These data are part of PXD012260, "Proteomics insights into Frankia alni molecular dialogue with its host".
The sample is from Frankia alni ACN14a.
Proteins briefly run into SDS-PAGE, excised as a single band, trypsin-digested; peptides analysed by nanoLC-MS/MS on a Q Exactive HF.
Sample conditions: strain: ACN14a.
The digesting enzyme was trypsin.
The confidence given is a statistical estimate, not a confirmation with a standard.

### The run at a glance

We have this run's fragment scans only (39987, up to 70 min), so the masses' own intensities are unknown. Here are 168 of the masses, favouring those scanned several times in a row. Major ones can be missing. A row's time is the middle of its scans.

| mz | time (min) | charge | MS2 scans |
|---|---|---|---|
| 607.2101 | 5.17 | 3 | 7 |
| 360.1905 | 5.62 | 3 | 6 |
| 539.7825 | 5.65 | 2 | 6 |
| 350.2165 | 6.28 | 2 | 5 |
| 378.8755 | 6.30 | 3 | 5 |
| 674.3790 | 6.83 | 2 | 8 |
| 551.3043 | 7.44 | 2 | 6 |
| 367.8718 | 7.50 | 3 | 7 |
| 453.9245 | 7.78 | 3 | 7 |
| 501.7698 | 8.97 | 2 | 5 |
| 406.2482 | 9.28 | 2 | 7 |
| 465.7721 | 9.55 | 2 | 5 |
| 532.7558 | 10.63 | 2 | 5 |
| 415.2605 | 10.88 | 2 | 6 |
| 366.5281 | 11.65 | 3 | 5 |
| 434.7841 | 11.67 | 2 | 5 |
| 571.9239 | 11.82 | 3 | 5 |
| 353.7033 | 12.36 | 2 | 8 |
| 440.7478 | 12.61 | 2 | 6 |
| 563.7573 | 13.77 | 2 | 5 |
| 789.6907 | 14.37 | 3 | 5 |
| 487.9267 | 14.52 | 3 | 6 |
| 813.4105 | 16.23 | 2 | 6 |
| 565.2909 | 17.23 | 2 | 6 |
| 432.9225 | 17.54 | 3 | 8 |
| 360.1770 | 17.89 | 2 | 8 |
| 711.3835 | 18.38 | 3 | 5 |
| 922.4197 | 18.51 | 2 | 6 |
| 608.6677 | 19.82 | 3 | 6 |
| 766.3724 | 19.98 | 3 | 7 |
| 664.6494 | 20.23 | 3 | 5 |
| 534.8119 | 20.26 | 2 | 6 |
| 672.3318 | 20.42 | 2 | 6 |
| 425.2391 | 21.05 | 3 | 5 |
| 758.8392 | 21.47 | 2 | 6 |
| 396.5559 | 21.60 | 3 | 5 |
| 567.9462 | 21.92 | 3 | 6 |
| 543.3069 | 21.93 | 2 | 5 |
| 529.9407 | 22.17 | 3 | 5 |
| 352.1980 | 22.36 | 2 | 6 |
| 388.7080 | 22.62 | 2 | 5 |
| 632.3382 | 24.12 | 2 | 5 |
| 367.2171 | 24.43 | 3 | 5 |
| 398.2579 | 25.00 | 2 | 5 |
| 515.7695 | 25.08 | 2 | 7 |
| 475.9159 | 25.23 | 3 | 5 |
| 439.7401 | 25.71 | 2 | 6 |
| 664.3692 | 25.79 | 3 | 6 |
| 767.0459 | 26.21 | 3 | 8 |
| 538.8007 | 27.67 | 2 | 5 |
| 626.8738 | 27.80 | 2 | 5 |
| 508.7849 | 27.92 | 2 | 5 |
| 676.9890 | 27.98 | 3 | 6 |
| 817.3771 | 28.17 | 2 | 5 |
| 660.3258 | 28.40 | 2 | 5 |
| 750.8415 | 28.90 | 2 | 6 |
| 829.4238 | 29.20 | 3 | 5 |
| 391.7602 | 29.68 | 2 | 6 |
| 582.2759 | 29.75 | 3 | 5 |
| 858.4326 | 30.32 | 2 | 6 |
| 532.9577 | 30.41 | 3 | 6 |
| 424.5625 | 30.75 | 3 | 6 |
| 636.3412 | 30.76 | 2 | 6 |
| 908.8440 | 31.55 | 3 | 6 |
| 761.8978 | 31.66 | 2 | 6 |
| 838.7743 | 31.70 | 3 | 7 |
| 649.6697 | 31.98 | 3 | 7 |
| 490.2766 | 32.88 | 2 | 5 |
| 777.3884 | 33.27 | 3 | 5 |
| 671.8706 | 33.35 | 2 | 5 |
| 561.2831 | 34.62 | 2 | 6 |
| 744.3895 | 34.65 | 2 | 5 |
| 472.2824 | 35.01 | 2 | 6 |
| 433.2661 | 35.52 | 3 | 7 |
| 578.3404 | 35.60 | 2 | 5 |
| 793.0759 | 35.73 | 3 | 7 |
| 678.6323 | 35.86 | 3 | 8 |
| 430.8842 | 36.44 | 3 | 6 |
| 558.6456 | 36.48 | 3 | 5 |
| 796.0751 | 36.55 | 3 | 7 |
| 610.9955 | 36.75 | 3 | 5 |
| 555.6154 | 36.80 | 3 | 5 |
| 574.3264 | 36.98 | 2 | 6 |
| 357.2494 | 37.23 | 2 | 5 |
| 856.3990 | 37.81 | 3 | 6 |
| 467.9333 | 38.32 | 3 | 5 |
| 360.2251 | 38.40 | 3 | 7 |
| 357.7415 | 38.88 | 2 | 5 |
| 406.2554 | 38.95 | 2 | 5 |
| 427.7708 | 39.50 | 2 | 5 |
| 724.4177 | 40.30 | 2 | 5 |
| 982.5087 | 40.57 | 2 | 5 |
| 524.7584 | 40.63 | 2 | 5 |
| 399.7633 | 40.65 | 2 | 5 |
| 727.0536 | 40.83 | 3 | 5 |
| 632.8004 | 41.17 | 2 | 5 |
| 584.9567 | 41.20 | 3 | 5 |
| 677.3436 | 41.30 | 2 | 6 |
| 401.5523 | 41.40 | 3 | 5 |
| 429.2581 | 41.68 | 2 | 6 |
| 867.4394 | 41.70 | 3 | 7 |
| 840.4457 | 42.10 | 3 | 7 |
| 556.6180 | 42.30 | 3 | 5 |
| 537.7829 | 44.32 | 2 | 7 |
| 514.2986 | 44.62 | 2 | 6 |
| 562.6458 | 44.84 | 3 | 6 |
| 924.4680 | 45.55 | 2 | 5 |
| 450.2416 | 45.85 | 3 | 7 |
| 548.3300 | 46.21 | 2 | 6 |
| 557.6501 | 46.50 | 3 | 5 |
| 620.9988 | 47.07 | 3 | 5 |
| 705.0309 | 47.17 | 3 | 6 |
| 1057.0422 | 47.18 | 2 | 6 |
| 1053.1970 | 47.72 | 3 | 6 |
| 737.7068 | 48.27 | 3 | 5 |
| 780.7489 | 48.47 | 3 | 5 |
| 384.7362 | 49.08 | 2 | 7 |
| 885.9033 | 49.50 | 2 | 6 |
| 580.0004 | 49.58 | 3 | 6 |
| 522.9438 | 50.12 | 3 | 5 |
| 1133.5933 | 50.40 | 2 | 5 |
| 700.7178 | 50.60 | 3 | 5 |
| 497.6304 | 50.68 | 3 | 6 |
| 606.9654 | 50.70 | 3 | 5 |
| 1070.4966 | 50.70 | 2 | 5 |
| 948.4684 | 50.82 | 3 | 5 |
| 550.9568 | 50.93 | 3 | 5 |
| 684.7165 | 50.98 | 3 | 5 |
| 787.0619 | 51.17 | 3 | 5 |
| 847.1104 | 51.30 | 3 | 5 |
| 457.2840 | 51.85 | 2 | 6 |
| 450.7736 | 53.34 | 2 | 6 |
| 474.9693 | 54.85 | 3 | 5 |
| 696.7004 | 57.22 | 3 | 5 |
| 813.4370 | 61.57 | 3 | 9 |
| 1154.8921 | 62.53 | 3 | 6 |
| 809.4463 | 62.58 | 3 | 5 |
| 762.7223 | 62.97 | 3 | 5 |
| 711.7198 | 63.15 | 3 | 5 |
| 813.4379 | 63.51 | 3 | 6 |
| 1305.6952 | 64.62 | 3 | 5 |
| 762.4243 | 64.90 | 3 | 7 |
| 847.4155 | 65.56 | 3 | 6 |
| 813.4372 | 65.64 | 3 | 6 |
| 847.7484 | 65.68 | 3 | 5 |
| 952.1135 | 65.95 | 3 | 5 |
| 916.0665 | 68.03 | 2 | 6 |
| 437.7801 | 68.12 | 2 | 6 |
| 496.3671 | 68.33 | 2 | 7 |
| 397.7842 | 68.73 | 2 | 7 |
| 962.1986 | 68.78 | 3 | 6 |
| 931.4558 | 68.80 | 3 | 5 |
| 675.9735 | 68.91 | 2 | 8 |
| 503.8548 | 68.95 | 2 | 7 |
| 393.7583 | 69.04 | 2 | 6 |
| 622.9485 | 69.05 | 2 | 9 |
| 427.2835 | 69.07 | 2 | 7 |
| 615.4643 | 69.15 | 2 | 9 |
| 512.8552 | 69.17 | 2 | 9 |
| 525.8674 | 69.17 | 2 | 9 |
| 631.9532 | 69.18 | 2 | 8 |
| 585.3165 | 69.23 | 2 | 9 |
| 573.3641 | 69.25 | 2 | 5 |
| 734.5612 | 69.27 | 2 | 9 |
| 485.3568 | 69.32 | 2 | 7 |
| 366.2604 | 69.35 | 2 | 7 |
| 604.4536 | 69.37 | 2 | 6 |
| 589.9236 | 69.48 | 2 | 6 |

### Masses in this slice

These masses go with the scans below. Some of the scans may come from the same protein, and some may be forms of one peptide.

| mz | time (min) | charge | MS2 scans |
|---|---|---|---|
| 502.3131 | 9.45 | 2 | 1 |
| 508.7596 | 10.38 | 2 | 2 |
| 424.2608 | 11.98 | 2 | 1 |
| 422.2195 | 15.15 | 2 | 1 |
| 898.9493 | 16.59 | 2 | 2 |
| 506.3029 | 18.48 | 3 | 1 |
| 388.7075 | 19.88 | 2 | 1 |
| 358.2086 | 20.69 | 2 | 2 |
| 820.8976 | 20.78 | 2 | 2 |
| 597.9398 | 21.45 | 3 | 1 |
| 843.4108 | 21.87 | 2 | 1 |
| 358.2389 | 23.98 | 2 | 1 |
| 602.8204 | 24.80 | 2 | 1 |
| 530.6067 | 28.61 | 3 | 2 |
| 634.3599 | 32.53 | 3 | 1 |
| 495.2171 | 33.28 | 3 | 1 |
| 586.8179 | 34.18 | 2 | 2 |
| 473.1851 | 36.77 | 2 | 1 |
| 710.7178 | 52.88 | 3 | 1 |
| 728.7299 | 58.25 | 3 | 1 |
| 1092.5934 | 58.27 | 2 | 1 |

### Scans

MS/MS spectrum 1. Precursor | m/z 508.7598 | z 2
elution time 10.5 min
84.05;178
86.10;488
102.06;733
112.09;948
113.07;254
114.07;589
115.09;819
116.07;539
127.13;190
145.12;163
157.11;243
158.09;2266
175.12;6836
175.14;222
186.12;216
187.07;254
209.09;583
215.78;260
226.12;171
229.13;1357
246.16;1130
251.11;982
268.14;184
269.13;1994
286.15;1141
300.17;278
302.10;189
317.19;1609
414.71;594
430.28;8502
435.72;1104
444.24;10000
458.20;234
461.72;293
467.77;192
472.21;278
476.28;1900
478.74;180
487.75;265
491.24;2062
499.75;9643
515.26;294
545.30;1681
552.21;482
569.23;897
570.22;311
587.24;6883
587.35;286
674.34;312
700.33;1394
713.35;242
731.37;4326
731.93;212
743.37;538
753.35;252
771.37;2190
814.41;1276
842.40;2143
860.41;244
Top hit: ERGEDLAAR (confident)
Source protein: Beta-Isopropylmalate dehydrogenase (leuB, Q0RDJ4)
Fragment matches:
mz,ion
444.24,y8 2+
499.75,parent-H2O 2+
430.28,y4
587.24,b5
175.12,y1
731.37,y7
158.09,y1-NH3
771.37,b7
842.40,b8
269.13,b2-NH3
545.30,y5
317.19,y3
700.33,b6
229.13,y2-NH3
814.41,a8
286.15,b2
246.16,y2
435.72,y8-NH3 2+
112.09,imm(R-NH3)
569.23,b5-H2O
102.06,a1
743.37,a7
86.10,imm(L/I)
674.34,y6
570.22,b5-NH3
472.21,b4
300.17,y3-NH3
187.07,GE internal
753.35,b7-H2O
157.11,y1-H2O
713.35,y7-H2O
458.20,RGED internal
302.10,GED internal
268.14,b2-H2O
84.05,imm(E-H2O)

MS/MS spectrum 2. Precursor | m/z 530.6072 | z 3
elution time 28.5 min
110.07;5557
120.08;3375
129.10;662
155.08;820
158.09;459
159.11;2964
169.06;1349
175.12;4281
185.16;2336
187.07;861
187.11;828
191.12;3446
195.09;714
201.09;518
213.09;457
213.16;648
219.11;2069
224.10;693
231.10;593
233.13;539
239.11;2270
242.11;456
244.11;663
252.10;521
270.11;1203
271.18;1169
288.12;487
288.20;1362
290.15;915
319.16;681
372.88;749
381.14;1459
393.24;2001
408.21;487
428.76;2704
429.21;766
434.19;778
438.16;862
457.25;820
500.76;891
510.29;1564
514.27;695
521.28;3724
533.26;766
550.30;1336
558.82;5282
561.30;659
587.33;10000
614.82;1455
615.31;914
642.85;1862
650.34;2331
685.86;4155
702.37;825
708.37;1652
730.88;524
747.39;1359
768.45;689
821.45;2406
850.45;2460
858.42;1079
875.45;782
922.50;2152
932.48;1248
Top hit: EGTEGPYAGAGGVLRR (confident)
Source protein: Beta-Isopropylmalate dehydrogenase (leuB, Q0RDJ4)
Fragment matches:
mz,ion
587.33,y12 2+
558.82,y11 2+
175.12,y1
428.76,y9 2+
393.24,y8 2+
642.85,y13-H2O 2+
510.29,y10 2+
169.06,b2-H2O
270.11,b3-H2O
187.07,b2
702.37,y14 2+
768.45,y8-NH3
730.88,y15 2+
288.12,b3
158.09,y1-NH3
Another precursor seems to contribute: HTIFGEVTR [z=2] - b2 239.11, y5 561.30, y6 708.37, y7 821.45, y8 922.50

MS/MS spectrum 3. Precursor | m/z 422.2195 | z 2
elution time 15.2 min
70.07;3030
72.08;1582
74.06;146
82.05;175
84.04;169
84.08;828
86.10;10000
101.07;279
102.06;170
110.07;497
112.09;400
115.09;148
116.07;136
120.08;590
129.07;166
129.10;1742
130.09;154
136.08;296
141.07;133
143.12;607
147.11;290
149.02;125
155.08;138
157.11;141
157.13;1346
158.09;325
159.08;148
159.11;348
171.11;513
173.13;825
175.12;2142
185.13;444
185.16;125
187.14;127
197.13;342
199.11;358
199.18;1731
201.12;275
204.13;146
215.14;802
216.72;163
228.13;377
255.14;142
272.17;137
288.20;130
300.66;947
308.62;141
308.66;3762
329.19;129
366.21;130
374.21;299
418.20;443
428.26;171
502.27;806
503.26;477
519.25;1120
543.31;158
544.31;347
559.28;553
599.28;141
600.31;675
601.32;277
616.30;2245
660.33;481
Top hit: GGLPTNER (fairly confident)
Source protein: Ribonuclease 3 (rnc, Q0RDN0)
Fragment matches:
mz,ion
86.10,imm(L/I)
308.66,y5 2+
70.07,imm(P)
616.30,y5
175.12,y1
519.25,y4
143.12,GL-CO internal
171.11,GL internal
418.20,y3
112.09,imm(R-NH3)
228.13,b3
199.11,PT internal
158.09,y1-NH3
102.06,imm(E)
84.04,imm(E-H2O)
74.06,imm(T)
599.28,y5-NH3
157.11,y1-H2O

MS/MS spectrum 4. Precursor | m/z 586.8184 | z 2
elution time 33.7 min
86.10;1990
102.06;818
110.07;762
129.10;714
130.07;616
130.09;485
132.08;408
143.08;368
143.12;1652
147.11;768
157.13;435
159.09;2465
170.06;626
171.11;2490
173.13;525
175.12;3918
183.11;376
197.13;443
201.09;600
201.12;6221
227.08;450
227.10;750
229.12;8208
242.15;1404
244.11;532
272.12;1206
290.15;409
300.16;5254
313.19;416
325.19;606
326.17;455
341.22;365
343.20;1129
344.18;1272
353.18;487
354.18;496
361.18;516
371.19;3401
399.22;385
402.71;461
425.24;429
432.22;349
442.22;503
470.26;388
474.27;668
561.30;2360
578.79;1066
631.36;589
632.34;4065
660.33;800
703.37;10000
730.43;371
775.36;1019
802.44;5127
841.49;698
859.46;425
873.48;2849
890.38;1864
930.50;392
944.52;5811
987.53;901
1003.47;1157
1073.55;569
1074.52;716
Top hit: VEAAVAASLADR (confident)
Source protein: Beta-Isopropylmalate dehydrogenase (leuB, Q0RDJ4)
Fragment matches:
mz,ion
703.37,y7
229.12,b2
201.12,a2
944.52,y10
300.16,b3
802.44,y8
632.34,y6
175.12,y1
371.19,b4
873.48,y9
171.11,AV internal
561.30,y5
86.10,imm(L/I)
143.12,AV-CO internal
242.15,AAV internal
272.12,EAA internal
343.20,a4
102.06,imm(E)
474.27,y4
201.09,EA internal
1073.55,y11
361.18,y3
353.18,b4-H2O
313.19,AAVA internal
290.15,y2
470.26,b5
143.08,AA internal

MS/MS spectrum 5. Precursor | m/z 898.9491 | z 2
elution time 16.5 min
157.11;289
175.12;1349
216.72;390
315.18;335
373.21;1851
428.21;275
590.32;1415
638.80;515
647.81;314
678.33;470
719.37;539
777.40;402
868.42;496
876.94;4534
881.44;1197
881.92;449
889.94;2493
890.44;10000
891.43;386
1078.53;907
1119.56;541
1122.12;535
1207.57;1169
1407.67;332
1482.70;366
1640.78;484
Top hit: RGTPHEVATEESLNTR (confident)
Source protein: Beta-Isopropylmalate dehydrogenase (leuB, Q0RDJ4)
Fragment matches:
mz,ion
890.44,parent-NH3 2+
889.94,parent-H2O 2+
590.32,y5
175.12,y1
1207.57,b11
1078.53,b10
1119.56,y10
719.37,y6
638.80,b12-H2O 2+
1640.78,y15
678.33,b6
777.40,b7
1482.70,y13
315.18,b3
1407.67,b13
647.81,b12 2+
157.11,y1-H2O

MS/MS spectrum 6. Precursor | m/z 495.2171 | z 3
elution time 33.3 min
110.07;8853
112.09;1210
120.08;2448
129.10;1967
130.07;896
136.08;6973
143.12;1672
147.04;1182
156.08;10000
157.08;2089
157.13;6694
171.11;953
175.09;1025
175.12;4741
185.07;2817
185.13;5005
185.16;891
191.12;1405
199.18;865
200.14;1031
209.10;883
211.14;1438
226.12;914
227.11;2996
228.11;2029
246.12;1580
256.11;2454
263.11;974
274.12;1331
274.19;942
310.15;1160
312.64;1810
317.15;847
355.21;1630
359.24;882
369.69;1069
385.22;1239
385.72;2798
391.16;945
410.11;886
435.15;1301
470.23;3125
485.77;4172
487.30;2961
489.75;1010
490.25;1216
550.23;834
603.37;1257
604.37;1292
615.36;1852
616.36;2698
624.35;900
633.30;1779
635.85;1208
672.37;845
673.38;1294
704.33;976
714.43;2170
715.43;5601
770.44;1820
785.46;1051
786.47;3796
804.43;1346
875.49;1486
Top hit: unidentified

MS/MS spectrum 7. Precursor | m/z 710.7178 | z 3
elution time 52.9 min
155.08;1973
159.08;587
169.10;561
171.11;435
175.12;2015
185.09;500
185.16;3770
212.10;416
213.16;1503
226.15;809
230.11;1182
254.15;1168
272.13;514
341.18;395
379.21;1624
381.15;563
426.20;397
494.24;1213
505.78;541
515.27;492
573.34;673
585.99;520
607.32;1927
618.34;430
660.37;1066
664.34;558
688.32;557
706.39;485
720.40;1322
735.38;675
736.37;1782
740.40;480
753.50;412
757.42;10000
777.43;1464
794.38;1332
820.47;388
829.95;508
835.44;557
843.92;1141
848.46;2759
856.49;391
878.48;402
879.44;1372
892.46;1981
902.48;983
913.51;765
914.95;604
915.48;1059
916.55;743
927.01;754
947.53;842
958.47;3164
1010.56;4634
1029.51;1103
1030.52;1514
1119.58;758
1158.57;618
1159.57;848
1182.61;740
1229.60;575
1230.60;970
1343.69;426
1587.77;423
Top hit: GHDAILLGAVGDPGVPSGVLER selected as M+1 (confident)
Source protein: Beta-Isopropylmalate dehydrogenase (leuB, Q0RDJ4)
Fragment matches:
mz,ion
757.42,y7
1010.56,y10
185.16,VL-CO internal
848.46,b9
175.12,y1
155.08,PG internal
607.32,b6
379.21,y7 2+
213.16,VL internal
777.43,b8
720.40,b7
494.24,b5
254.15,PGV internal
660.37,y6
947.53,b10
913.51,y9
1119.58,b12
1182.61,y12
573.34,y5
381.15,b4
505.78,y10 2+
272.13,VGD internal
185.09,PS internal
740.40,y7-NH3
171.11,LG internal
341.18,GVPS internal
856.49,y8
820.47,a9

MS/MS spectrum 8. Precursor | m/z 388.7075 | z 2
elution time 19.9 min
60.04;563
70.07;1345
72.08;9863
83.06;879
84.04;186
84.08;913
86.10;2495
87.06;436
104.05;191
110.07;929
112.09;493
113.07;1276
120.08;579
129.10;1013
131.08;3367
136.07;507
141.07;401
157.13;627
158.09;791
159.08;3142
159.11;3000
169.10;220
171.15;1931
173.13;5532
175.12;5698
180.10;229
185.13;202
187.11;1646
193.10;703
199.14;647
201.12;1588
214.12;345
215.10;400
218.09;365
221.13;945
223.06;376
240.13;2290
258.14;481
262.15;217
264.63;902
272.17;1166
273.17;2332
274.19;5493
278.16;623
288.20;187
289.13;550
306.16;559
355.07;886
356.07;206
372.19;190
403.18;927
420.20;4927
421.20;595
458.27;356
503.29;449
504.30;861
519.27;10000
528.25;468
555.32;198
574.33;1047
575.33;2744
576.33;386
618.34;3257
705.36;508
Top hit: ASVVNMR (confident)
Source protein: Ribonuclease 3 (rnc, Q0RDN0)
Fragment matches:
mz,ion
519.27,y4
72.08,imm(V)
175.12,y1
420.20,y3
131.08,a2
618.34,y5
159.08,b2
159.11,SV-CO internal
240.13,b3-H2O
171.15,VV-CO internal
187.11,SV internal
403.18,y3-NH3
158.09,y1-NH3
199.14,VV internal
60.04,imm(S)
306.16,y2
289.13,y2-NH3
112.09,imm(R-NH3)
258.14,b3
87.06,imm(N)
141.07,b2-H2O
214.12,VN internal
169.10,SV-H2O internal
104.05,imm(M)

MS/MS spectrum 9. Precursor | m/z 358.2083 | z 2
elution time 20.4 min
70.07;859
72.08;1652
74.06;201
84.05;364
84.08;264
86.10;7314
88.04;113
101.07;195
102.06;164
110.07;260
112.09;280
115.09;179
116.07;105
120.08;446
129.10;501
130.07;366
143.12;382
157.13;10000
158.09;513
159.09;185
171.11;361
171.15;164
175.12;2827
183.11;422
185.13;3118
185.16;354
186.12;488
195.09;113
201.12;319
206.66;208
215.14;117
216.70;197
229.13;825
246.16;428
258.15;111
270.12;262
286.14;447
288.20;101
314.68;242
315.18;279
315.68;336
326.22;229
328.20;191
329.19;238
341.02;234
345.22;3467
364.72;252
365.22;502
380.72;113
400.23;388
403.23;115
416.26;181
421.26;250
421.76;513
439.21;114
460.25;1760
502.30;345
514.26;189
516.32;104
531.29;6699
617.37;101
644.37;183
Top hit: ALADVAR (confident)
Source protein: Ribonuclease 3 (rnc, Q0RDN0)
Fragment matches:
mz,ion
157.13,a2
86.10,imm(L/I)
531.29,y5
345.22,y3
185.13,b2
175.12,y1
460.25,y4
72.08,imm(V)
229.13,y2-NH3
158.09,y1-NH3
286.14,ADV internal
246.16,y2
143.12,VA-CO internal
171.11,VA internal
112.09,imm(R-NH3)
328.20,y3-NH3
514.26,y5-NH3
644.37,y6
88.04,imm(D)

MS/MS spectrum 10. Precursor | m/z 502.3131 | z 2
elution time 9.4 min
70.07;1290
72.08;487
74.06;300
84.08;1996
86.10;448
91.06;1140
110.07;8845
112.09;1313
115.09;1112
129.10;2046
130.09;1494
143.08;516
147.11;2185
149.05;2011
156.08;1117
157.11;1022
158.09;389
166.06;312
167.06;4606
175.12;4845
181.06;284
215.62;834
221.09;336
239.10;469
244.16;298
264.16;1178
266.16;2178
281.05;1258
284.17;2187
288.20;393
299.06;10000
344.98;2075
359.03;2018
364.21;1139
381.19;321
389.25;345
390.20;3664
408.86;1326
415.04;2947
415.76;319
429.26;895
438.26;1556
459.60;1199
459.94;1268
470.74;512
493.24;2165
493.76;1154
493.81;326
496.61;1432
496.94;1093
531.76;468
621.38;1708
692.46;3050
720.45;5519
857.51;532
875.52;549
Top hit: RHLTLVHK (fairly confident)
Source protein: Beta-Isopropylmalate dehydrogenase (leuB, Q0RDJ4)
Fragment matches:
mz,ion
110.07,imm(H)
720.45,b6
692.46,a6
284.17,y2
147.11,y1
266.16,y2-H2O
129.10,y1-H2O
84.08,imm(K-NH3)
621.38,b5
130.09,y1-NH3
112.09,imm(R-NH3)
429.26,b7 2+
857.51,b7
72.08,imm(V)
86.10,imm(L/I)
74.06,imm(T)

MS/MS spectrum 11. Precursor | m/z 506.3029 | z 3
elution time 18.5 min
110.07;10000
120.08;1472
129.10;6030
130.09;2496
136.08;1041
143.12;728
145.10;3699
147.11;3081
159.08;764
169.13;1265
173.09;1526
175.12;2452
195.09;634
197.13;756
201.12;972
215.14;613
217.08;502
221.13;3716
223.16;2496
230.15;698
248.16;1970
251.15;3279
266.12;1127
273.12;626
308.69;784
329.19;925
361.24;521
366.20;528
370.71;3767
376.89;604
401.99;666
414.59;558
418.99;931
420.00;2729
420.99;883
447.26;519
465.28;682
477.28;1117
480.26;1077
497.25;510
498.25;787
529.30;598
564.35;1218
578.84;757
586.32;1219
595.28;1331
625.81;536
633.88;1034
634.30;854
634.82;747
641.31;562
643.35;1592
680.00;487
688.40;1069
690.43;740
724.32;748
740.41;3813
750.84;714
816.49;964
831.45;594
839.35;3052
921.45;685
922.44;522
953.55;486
Top hit: HLTLVHKNNVLTK (confident)
Source protein: Beta-Isopropylmalate dehydrogenase (leuB, Q0RDJ4)
Fragment matches:
mz,ion
110.07,imm(H)
129.10,y1-H2O
251.15,b2
147.11,y1
130.09,y1-NH3
223.16,a2
248.16,y2
564.35,b5
477.28,y8 2+
688.40,y6
633.88,y11 2+
816.49,y7
578.84,b10 2+
690.43,y12 2+
230.15,y2-H2O
465.28,b4
529.30,b9 2+
361.24,y3
953.55,y8

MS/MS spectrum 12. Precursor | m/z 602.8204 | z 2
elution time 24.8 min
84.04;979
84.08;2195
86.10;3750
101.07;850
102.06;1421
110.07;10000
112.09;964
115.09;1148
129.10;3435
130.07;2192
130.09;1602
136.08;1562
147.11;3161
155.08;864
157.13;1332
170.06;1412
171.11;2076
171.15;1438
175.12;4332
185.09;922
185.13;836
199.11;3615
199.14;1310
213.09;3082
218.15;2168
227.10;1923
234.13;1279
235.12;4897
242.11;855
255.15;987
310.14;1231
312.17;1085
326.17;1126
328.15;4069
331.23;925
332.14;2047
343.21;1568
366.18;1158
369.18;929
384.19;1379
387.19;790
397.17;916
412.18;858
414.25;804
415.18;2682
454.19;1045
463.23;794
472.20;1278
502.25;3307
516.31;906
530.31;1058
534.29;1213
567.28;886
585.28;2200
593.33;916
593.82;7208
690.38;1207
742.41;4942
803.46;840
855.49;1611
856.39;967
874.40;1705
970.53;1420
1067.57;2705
Top hit: HPDLPEGQLAK (confident)
Source protein: Ribonuclease 3 (rnc, Q0RDN0)
Fragment matches:
mz,ion
110.07,imm(H)
593.82,parent-H2O 2+
742.41,y7
235.12,b2
86.10,imm(L/I)
199.11,PE-CO internal
129.10,y1-H2O
147.11,y1
213.09,PD internal
1067.57,y10
84.08,imm(K-NH3)
218.15,y2
332.14,b3-H2O
227.10,PE internal
874.40,b8
855.49,y8
130.09,y1-NH3
102.06,imm(E)
970.53,y9
157.13,LA-CO internal
534.29,y10 2+
326.17,PDL internal
84.04,imm(E-H2O)
856.39,b8-H2O
331.23,y3
185.09,PD-CO internal
516.31,y5
412.18,PEGQ internal
101.07,imm(Q)
185.13,LA internal
463.23,b4

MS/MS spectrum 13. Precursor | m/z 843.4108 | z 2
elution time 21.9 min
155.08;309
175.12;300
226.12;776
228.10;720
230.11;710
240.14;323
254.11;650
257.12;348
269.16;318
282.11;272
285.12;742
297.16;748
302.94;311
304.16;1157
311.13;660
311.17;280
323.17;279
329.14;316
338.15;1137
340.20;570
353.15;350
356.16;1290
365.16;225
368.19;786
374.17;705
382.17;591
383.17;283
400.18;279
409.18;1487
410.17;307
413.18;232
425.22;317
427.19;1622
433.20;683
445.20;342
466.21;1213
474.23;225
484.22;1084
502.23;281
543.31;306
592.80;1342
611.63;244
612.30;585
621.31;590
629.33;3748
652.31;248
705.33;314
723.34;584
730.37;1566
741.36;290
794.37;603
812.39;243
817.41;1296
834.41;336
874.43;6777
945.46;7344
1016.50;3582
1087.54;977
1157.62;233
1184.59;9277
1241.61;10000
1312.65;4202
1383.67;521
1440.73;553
Top hit: GSTGAAGPAAAGSTPVERE (confident)
Source protein: Membrane protein (FRAAL2086, Q0RP00)
Fragment matches:
mz,ion
1241.61,y13
1184.59,y12
945.46,y9
874.43,y8
1312.65,y14
629.33,y5
1016.50,y10
427.19,b6-H2O
730.37,y6
592.80,y12 2+
817.41,y7
356.16,b5-H2O
304.16,y2
484.22,b7-H2O
1087.54,y11
368.19,PAAAG internal
226.12,AGP internal
297.16,AAGP internal
285.12,b4-H2O
228.10,b3-H2O
230.11,TGA internal
374.17,b5
433.20,y3
794.37,b11-H2O
621.31,y13 2+
612.30,y5-NH3
723.34,b10-H2O
257.12,GAAG internal
445.20,b6
834.41,parent-H2O 2+
240.14,PAA internal
155.08,GP internal
741.36,b10
502.23,b7
311.17,PAAA internal
652.31,b9-H2O
812.39,b11
474.23,a7

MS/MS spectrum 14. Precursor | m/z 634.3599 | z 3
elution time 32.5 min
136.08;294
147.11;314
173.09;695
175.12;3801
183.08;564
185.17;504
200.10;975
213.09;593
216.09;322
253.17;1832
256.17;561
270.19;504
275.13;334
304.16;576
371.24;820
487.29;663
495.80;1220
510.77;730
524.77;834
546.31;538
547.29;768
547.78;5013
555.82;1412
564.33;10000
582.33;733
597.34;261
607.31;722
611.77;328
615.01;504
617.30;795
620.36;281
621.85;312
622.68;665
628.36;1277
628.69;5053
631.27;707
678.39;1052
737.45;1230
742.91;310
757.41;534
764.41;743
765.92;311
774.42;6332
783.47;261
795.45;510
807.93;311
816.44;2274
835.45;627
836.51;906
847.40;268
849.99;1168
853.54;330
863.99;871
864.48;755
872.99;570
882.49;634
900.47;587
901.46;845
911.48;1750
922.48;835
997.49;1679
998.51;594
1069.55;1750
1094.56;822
Top hit: LRFELDHHVNLRPVR (confident)
Source protein: Beta-Isopropylmalate dehydrogenase (leuB, Q0RDJ4)
Fragment matches:
mz,ion
564.33,y9 2+
774.42,b6
628.69,parent-NH3 3+
175.12,y1
816.44,y13 2+
253.17,b2-NH3
911.48,b7
555.82,y9-NH3 2+
628.36,parent-H2O 3+
737.45,y6-NH3
495.80,y8 2+
678.39,y11 2+
836.51,y7-NH3
863.99,b14 2+
524.77,b8 2+
371.24,y3
487.29,y8-NH3 2+
546.31,b4
757.41,b12-NH3 2+
270.19,b2
275.13,HH internal
853.54,y7
621.85,y10 2+
807.93,y13-NH3 2+
765.92,b12 2+
742.91,y12 2+
Another precursor seems to contribute: AQFSAGQYVAAR [z=2] - b2 200.10, y7 764.41, y8 835.45, y9 922.48, y10 1069.55

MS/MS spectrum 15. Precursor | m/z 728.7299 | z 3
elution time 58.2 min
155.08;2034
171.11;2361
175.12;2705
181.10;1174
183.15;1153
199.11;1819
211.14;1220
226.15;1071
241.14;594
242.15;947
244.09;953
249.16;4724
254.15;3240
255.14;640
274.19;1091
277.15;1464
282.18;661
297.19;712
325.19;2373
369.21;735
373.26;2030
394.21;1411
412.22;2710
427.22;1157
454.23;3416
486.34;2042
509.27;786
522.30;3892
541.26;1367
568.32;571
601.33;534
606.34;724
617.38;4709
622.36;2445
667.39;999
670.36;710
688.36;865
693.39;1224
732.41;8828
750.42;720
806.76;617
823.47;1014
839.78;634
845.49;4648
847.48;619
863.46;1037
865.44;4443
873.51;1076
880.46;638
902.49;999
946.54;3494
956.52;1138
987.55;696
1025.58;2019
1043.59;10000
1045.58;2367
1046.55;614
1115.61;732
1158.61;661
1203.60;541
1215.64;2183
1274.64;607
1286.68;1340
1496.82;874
Top hit: LYPGVASPLAGDPTIDMIVVR (confident)
Source protein: Beta-Isopropylmalate dehydrogenase (leuB, Q0RDJ4)
Fragment matches:
mz,ion
1043.59,y9
732.41,y6
249.16,a2
617.38,y5
845.49,y7
522.30,y9 2+
946.54,y8
454.23,PLAGD internal
254.15,PGV internal
412.22,PGVAS internal
175.12,y1
325.19,PGVA internal
171.11,VA internal
1215.64,y11
486.34,y4
155.08,PG internal
373.26,y3
1025.58,y9-H2O
199.11,PT internal
277.15,b2
1286.68,y12
211.14,PL internal
181.10,PT-H2O internal
427.22,DPTI internal
183.15,PL-CO internal
274.19,y2
244.09,AGD internal
242.15,LAG internal
1496.82,y14
688.36,b7
509.27,PGVASP internal
369.21,ASPL internal
670.36,b7-H2O
282.18,PLA internal
1158.61,y10
601.33,b6

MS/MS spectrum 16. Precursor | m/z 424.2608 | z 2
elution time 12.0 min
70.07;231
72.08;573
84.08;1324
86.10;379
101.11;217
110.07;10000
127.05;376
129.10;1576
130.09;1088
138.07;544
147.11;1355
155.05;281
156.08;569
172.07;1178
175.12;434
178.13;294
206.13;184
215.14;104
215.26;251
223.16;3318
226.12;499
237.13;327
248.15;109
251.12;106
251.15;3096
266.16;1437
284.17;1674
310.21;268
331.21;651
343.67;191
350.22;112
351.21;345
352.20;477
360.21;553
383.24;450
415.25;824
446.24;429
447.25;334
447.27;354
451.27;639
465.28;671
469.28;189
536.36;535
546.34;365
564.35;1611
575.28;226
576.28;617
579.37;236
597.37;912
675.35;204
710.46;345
Compared with scan 10, this peptide measures about 156.10 Da lighter. Shared peaks include that scan's y1 and y2. Moved by the same mass, divided by the ion's charge: that scan's b5 to 465.28 (b4 here), b6 to 564.35 (b5 here), b7 2+ to 351.21 (b6 2+ here).
Top hit: HLTLVHK (confident)
Source protein: Beta-Isopropylmalate dehydrogenase (leuB, Q0RDJ4)
Fragment matches:
mz,ion
110.07,imm(H)
223.16,a2
251.15,b2
284.17,y2
564.35,b5
129.10,y1-H2O
266.16,y2-H2O
147.11,y1
84.08,imm(K-NH3)
130.09,y1-NH3
597.37,y5
415.25,parent-H2O 2+
465.28,b4
451.27,TLVH internal
72.08,imm(V)
536.36,a5
352.20,b3
383.24,y3
86.10,imm(L/I)
546.34,b5-H2O
447.27,b4-H2O
351.21,b6 2+
710.46,y6
237.13,VH internal
579.37,y5-H2O
101.11,imm(K)
350.22,LVH internal
215.14,LT internal

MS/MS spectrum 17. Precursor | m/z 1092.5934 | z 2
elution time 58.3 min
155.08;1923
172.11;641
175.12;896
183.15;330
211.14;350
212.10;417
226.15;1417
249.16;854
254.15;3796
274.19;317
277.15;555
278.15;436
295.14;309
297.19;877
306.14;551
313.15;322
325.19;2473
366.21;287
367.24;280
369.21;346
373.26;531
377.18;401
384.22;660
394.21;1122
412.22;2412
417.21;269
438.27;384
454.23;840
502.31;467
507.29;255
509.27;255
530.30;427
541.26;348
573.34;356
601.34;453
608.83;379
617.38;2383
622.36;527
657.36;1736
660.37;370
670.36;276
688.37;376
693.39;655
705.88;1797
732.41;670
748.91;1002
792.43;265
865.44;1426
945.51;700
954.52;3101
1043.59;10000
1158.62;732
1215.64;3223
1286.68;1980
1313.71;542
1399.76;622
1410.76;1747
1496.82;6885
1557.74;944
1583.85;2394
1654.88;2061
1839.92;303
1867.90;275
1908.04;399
Same neutral mass as scan 15, at another charge and at about the same time. The peaks in common include scan 15's y3, y5, y6, y9, y10, y11, y12 and y14.
Top hit: LYPGVASPLAGDPTIDMIVVR (confident)
Source protein: Beta-Isopropylmalate dehydrogenase (leuB, Q0RDJ4)
Fragment matches:
mz,ion
1043.59,y9
1496.82,y14
254.15,PGV internal
1215.64,y11
954.52,y19 2+
325.19,PGVA internal
412.22,PGVAS internal
1583.85,y15
617.38,y5
1654.88,y16
1286.68,y12
155.08,PG internal
748.91,y14 2+
175.12,y1
249.16,a2
454.23,PLAGD internal
1158.62,y10
945.51,y19-H2O 2+
732.41,y6
1399.76,y13
277.15,b2
373.26,y3
502.31,a5
601.34,b6
530.30,b5
1908.04,y19
688.37,b7
660.37,a7
573.34,a6
211.14,PL internal
369.21,ASPL internal
183.15,PL-CO internal
274.19,y2
670.36,b7-H2O
417.21,YPGV internal
792.43,y15 2+
509.27,PGVASP internal

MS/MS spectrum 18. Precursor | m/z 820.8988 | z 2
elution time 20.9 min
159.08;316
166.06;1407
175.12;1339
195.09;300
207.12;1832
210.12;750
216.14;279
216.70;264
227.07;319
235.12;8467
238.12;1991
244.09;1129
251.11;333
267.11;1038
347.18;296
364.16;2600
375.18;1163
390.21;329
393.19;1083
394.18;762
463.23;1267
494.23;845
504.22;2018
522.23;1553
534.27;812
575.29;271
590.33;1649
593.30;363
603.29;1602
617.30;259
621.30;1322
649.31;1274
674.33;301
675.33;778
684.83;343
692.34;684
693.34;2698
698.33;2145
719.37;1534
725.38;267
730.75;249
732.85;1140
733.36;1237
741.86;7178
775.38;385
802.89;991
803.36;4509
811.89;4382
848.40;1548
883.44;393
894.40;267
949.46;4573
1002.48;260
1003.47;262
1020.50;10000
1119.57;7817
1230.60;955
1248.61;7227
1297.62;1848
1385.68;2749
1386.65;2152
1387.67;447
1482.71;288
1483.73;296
Against scan 5, the neutral mass is about 156.10 Da lighter. The peaks in common include that scan's y1, y5, y6, y10 and y13. Shifted by that mass: scan 5's b3 to 159.08 (b2 here), b6 to 522.23 (b5 here), b7 to 621.30 (b6 here).
Top hit: GTPHEVATEESLNTR (confident)
Source protein: Beta-Isopropylmalate dehydrogenase (leuB, Q0RDJ4)
Fragment matches:
mz,ion
1020.50,y9
235.12,PH internal
1119.57,y10
1248.61,y11
741.86,y13 2+
949.46,y8
811.89,parent-H2O 2+
1385.68,y12
693.34,y12 2+
364.16,PHE internal
504.22,b5-H2O
238.12,b3-H2O
207.12,PH-CO internal
590.33,y5
603.29,b6-H2O
522.23,b5
848.40,y7
719.37,y6
175.12,y1
621.30,b6
733.36,y13-NH3 2+
375.18,b4-H2O
732.85,y13-H2O 2+
393.19,b4
267.11,HE internal
1230.60,y11-H2O
534.27,PHEVA internal
692.34,b7
775.38,b8-H2O
593.30,a6
390.21,y3
159.08,b2
674.33,b7-H2O
1482.71,y13
1003.47,y9-NH3
1002.48,y9-H2O

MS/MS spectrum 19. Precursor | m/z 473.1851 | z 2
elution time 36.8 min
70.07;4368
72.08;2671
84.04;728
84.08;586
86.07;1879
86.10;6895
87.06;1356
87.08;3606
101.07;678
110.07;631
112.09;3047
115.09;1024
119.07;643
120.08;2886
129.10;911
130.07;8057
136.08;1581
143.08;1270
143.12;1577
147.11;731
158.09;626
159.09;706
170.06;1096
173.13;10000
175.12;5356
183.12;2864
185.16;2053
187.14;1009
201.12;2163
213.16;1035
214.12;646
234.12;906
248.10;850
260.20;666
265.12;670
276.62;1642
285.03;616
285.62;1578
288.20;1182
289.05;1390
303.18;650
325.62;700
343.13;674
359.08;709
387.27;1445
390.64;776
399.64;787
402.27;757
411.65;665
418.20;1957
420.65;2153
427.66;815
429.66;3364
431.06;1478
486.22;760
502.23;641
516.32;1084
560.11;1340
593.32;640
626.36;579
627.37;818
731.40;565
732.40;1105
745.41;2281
Top hit: not identified

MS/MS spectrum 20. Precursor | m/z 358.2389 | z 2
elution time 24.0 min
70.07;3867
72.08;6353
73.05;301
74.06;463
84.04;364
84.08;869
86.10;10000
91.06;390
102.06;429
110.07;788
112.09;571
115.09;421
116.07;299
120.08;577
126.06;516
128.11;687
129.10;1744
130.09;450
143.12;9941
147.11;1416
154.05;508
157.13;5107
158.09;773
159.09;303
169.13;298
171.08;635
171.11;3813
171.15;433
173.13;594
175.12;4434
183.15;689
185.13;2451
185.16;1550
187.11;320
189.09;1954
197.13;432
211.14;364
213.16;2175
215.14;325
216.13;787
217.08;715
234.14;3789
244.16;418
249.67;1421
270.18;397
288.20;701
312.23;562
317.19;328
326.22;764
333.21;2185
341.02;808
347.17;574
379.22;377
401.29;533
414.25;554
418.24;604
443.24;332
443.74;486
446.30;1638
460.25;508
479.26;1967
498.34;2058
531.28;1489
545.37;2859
Top hit: AVVLVSK (confident)
Source protein: Membrane protein (FRAAL2086, Q0RP00)
Fragment matches:
mz,ion
86.10,imm(L/I)
143.12,a2
72.08,imm(V)
171.11,b2
234.14,y2
545.37,y5
333.21,y3
213.16,VL internal
129.10,y1-H2O
446.30,y4
185.16,VL-CO internal
147.11,y1
84.08,imm(K-NH3)
216.13,y2-H2O
312.23,VVL internal
130.09,y1-NH3
270.18,b3
215.14,y4-NH3 2+
187.11,VS internal

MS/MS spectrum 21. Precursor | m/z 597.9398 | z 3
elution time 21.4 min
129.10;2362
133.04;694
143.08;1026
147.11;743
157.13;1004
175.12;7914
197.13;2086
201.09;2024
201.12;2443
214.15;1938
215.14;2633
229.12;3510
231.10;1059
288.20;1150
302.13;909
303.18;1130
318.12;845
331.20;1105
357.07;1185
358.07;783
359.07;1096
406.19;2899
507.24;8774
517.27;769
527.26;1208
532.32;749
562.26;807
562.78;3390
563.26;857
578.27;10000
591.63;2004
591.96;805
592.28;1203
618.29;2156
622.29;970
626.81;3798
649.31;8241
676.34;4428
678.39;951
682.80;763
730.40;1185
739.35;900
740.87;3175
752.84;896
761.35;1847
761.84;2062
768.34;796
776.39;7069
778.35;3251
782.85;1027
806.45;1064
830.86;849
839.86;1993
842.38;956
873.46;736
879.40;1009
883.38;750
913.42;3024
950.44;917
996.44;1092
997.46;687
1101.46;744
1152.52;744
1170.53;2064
Top hit: IDAQGHGYATEAATAC[Carbamidomethyl]R (confident)
Source protein: Acetyltransferase, GNAT family (FRAAL3717, Q0RJF2)
Fragment matches:
mz,ion
578.27,y5
507.24,y4
649.31,y6
175.12,y1
229.12,b2
778.35,y7
913.42,b9
406.19,y3
201.12,a2
1170.53,y11
201.09,EA internal
231.10,TE internal
143.08,AA internal
879.40,y8
842.38,b8
950.44,y9
302.13,ATE internal
563.26,b11-H2O 2+
830.86,y16-H2O 2+
318.12,y2-NH3
682.80,y13 2+
1152.52,y11-H2O
133.04,imm(C(cam))

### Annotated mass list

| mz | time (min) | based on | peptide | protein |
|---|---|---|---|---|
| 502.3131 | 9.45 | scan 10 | RHLTLVHK | leuB |
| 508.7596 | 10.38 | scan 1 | ERGEDLAAR | leuB |
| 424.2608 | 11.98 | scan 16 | HLTLVHK | leuB |
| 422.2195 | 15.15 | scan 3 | GGLPTNER | rnc |
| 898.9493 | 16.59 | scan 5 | RGTPHEVATEESLNTR | leuB |
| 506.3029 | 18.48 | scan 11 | HLTLVHKNNVLTK | leuB |
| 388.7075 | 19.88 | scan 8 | ASVVNMR | rnc |
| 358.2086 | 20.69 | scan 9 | ALADVAR | rnc |
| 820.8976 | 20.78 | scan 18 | GTPHEVATEESLNTR | leuB |
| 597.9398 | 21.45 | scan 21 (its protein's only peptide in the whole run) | IDAQGHGYATEAATAC[Carbamidomethyl]R | Acetyltransferase, GNAT family (Q0RJF2) (rests on one peptide) |
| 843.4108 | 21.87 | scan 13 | GSTGAAGPAAAGSTPVERE | Membrane protein (Q0RP00) |
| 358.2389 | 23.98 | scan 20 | AVVLVSK | Membrane protein (Q0RP00) |
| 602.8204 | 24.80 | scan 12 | HPDLPEGQLAK | rnc |
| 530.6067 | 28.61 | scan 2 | EGTEGPYAGAGGVLRR | leuB |
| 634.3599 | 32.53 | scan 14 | LRFELDHHVNLRPVR | leuB |
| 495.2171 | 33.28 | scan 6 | unassigned | - |
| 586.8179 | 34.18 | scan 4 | VEAAVAASLADR | leuB |
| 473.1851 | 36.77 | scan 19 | unassigned | - |
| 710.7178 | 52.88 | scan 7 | GHDAILLGAVGDPGVPSGVLER selected as M+1 | leuB |
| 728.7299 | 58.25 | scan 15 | LYPGVASPLAGDPTIDMIVVR | leuB |
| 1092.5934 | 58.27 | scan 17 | LYPGVASPLAGDPTIDMIVVR | leuB |

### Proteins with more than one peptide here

- Scans 1, 2, 4, 5, 7, 10, 11, 14, 15, 16, 17 and 18: 11 peptides of Beta-Isopropylmalate dehydrogenase (leuB, Q0RDJ4). These scans cover residues 55-76, 82-148, 168-181, 304-315 and 327-335 of its 338 residues.
- Scans 3, 8, 9 and 12: 4 peptides of Ribonuclease 3 (rnc, Q0RDN0). These scans cover residues 41-48, 69-79 and 82-95 of its 272 residues.
- Scans 13 and 20: 2 peptides of Membrane protein (FRAAL2086, Q0RP00). These scans cover residues 507-513 and 671-689 of its 689 residues.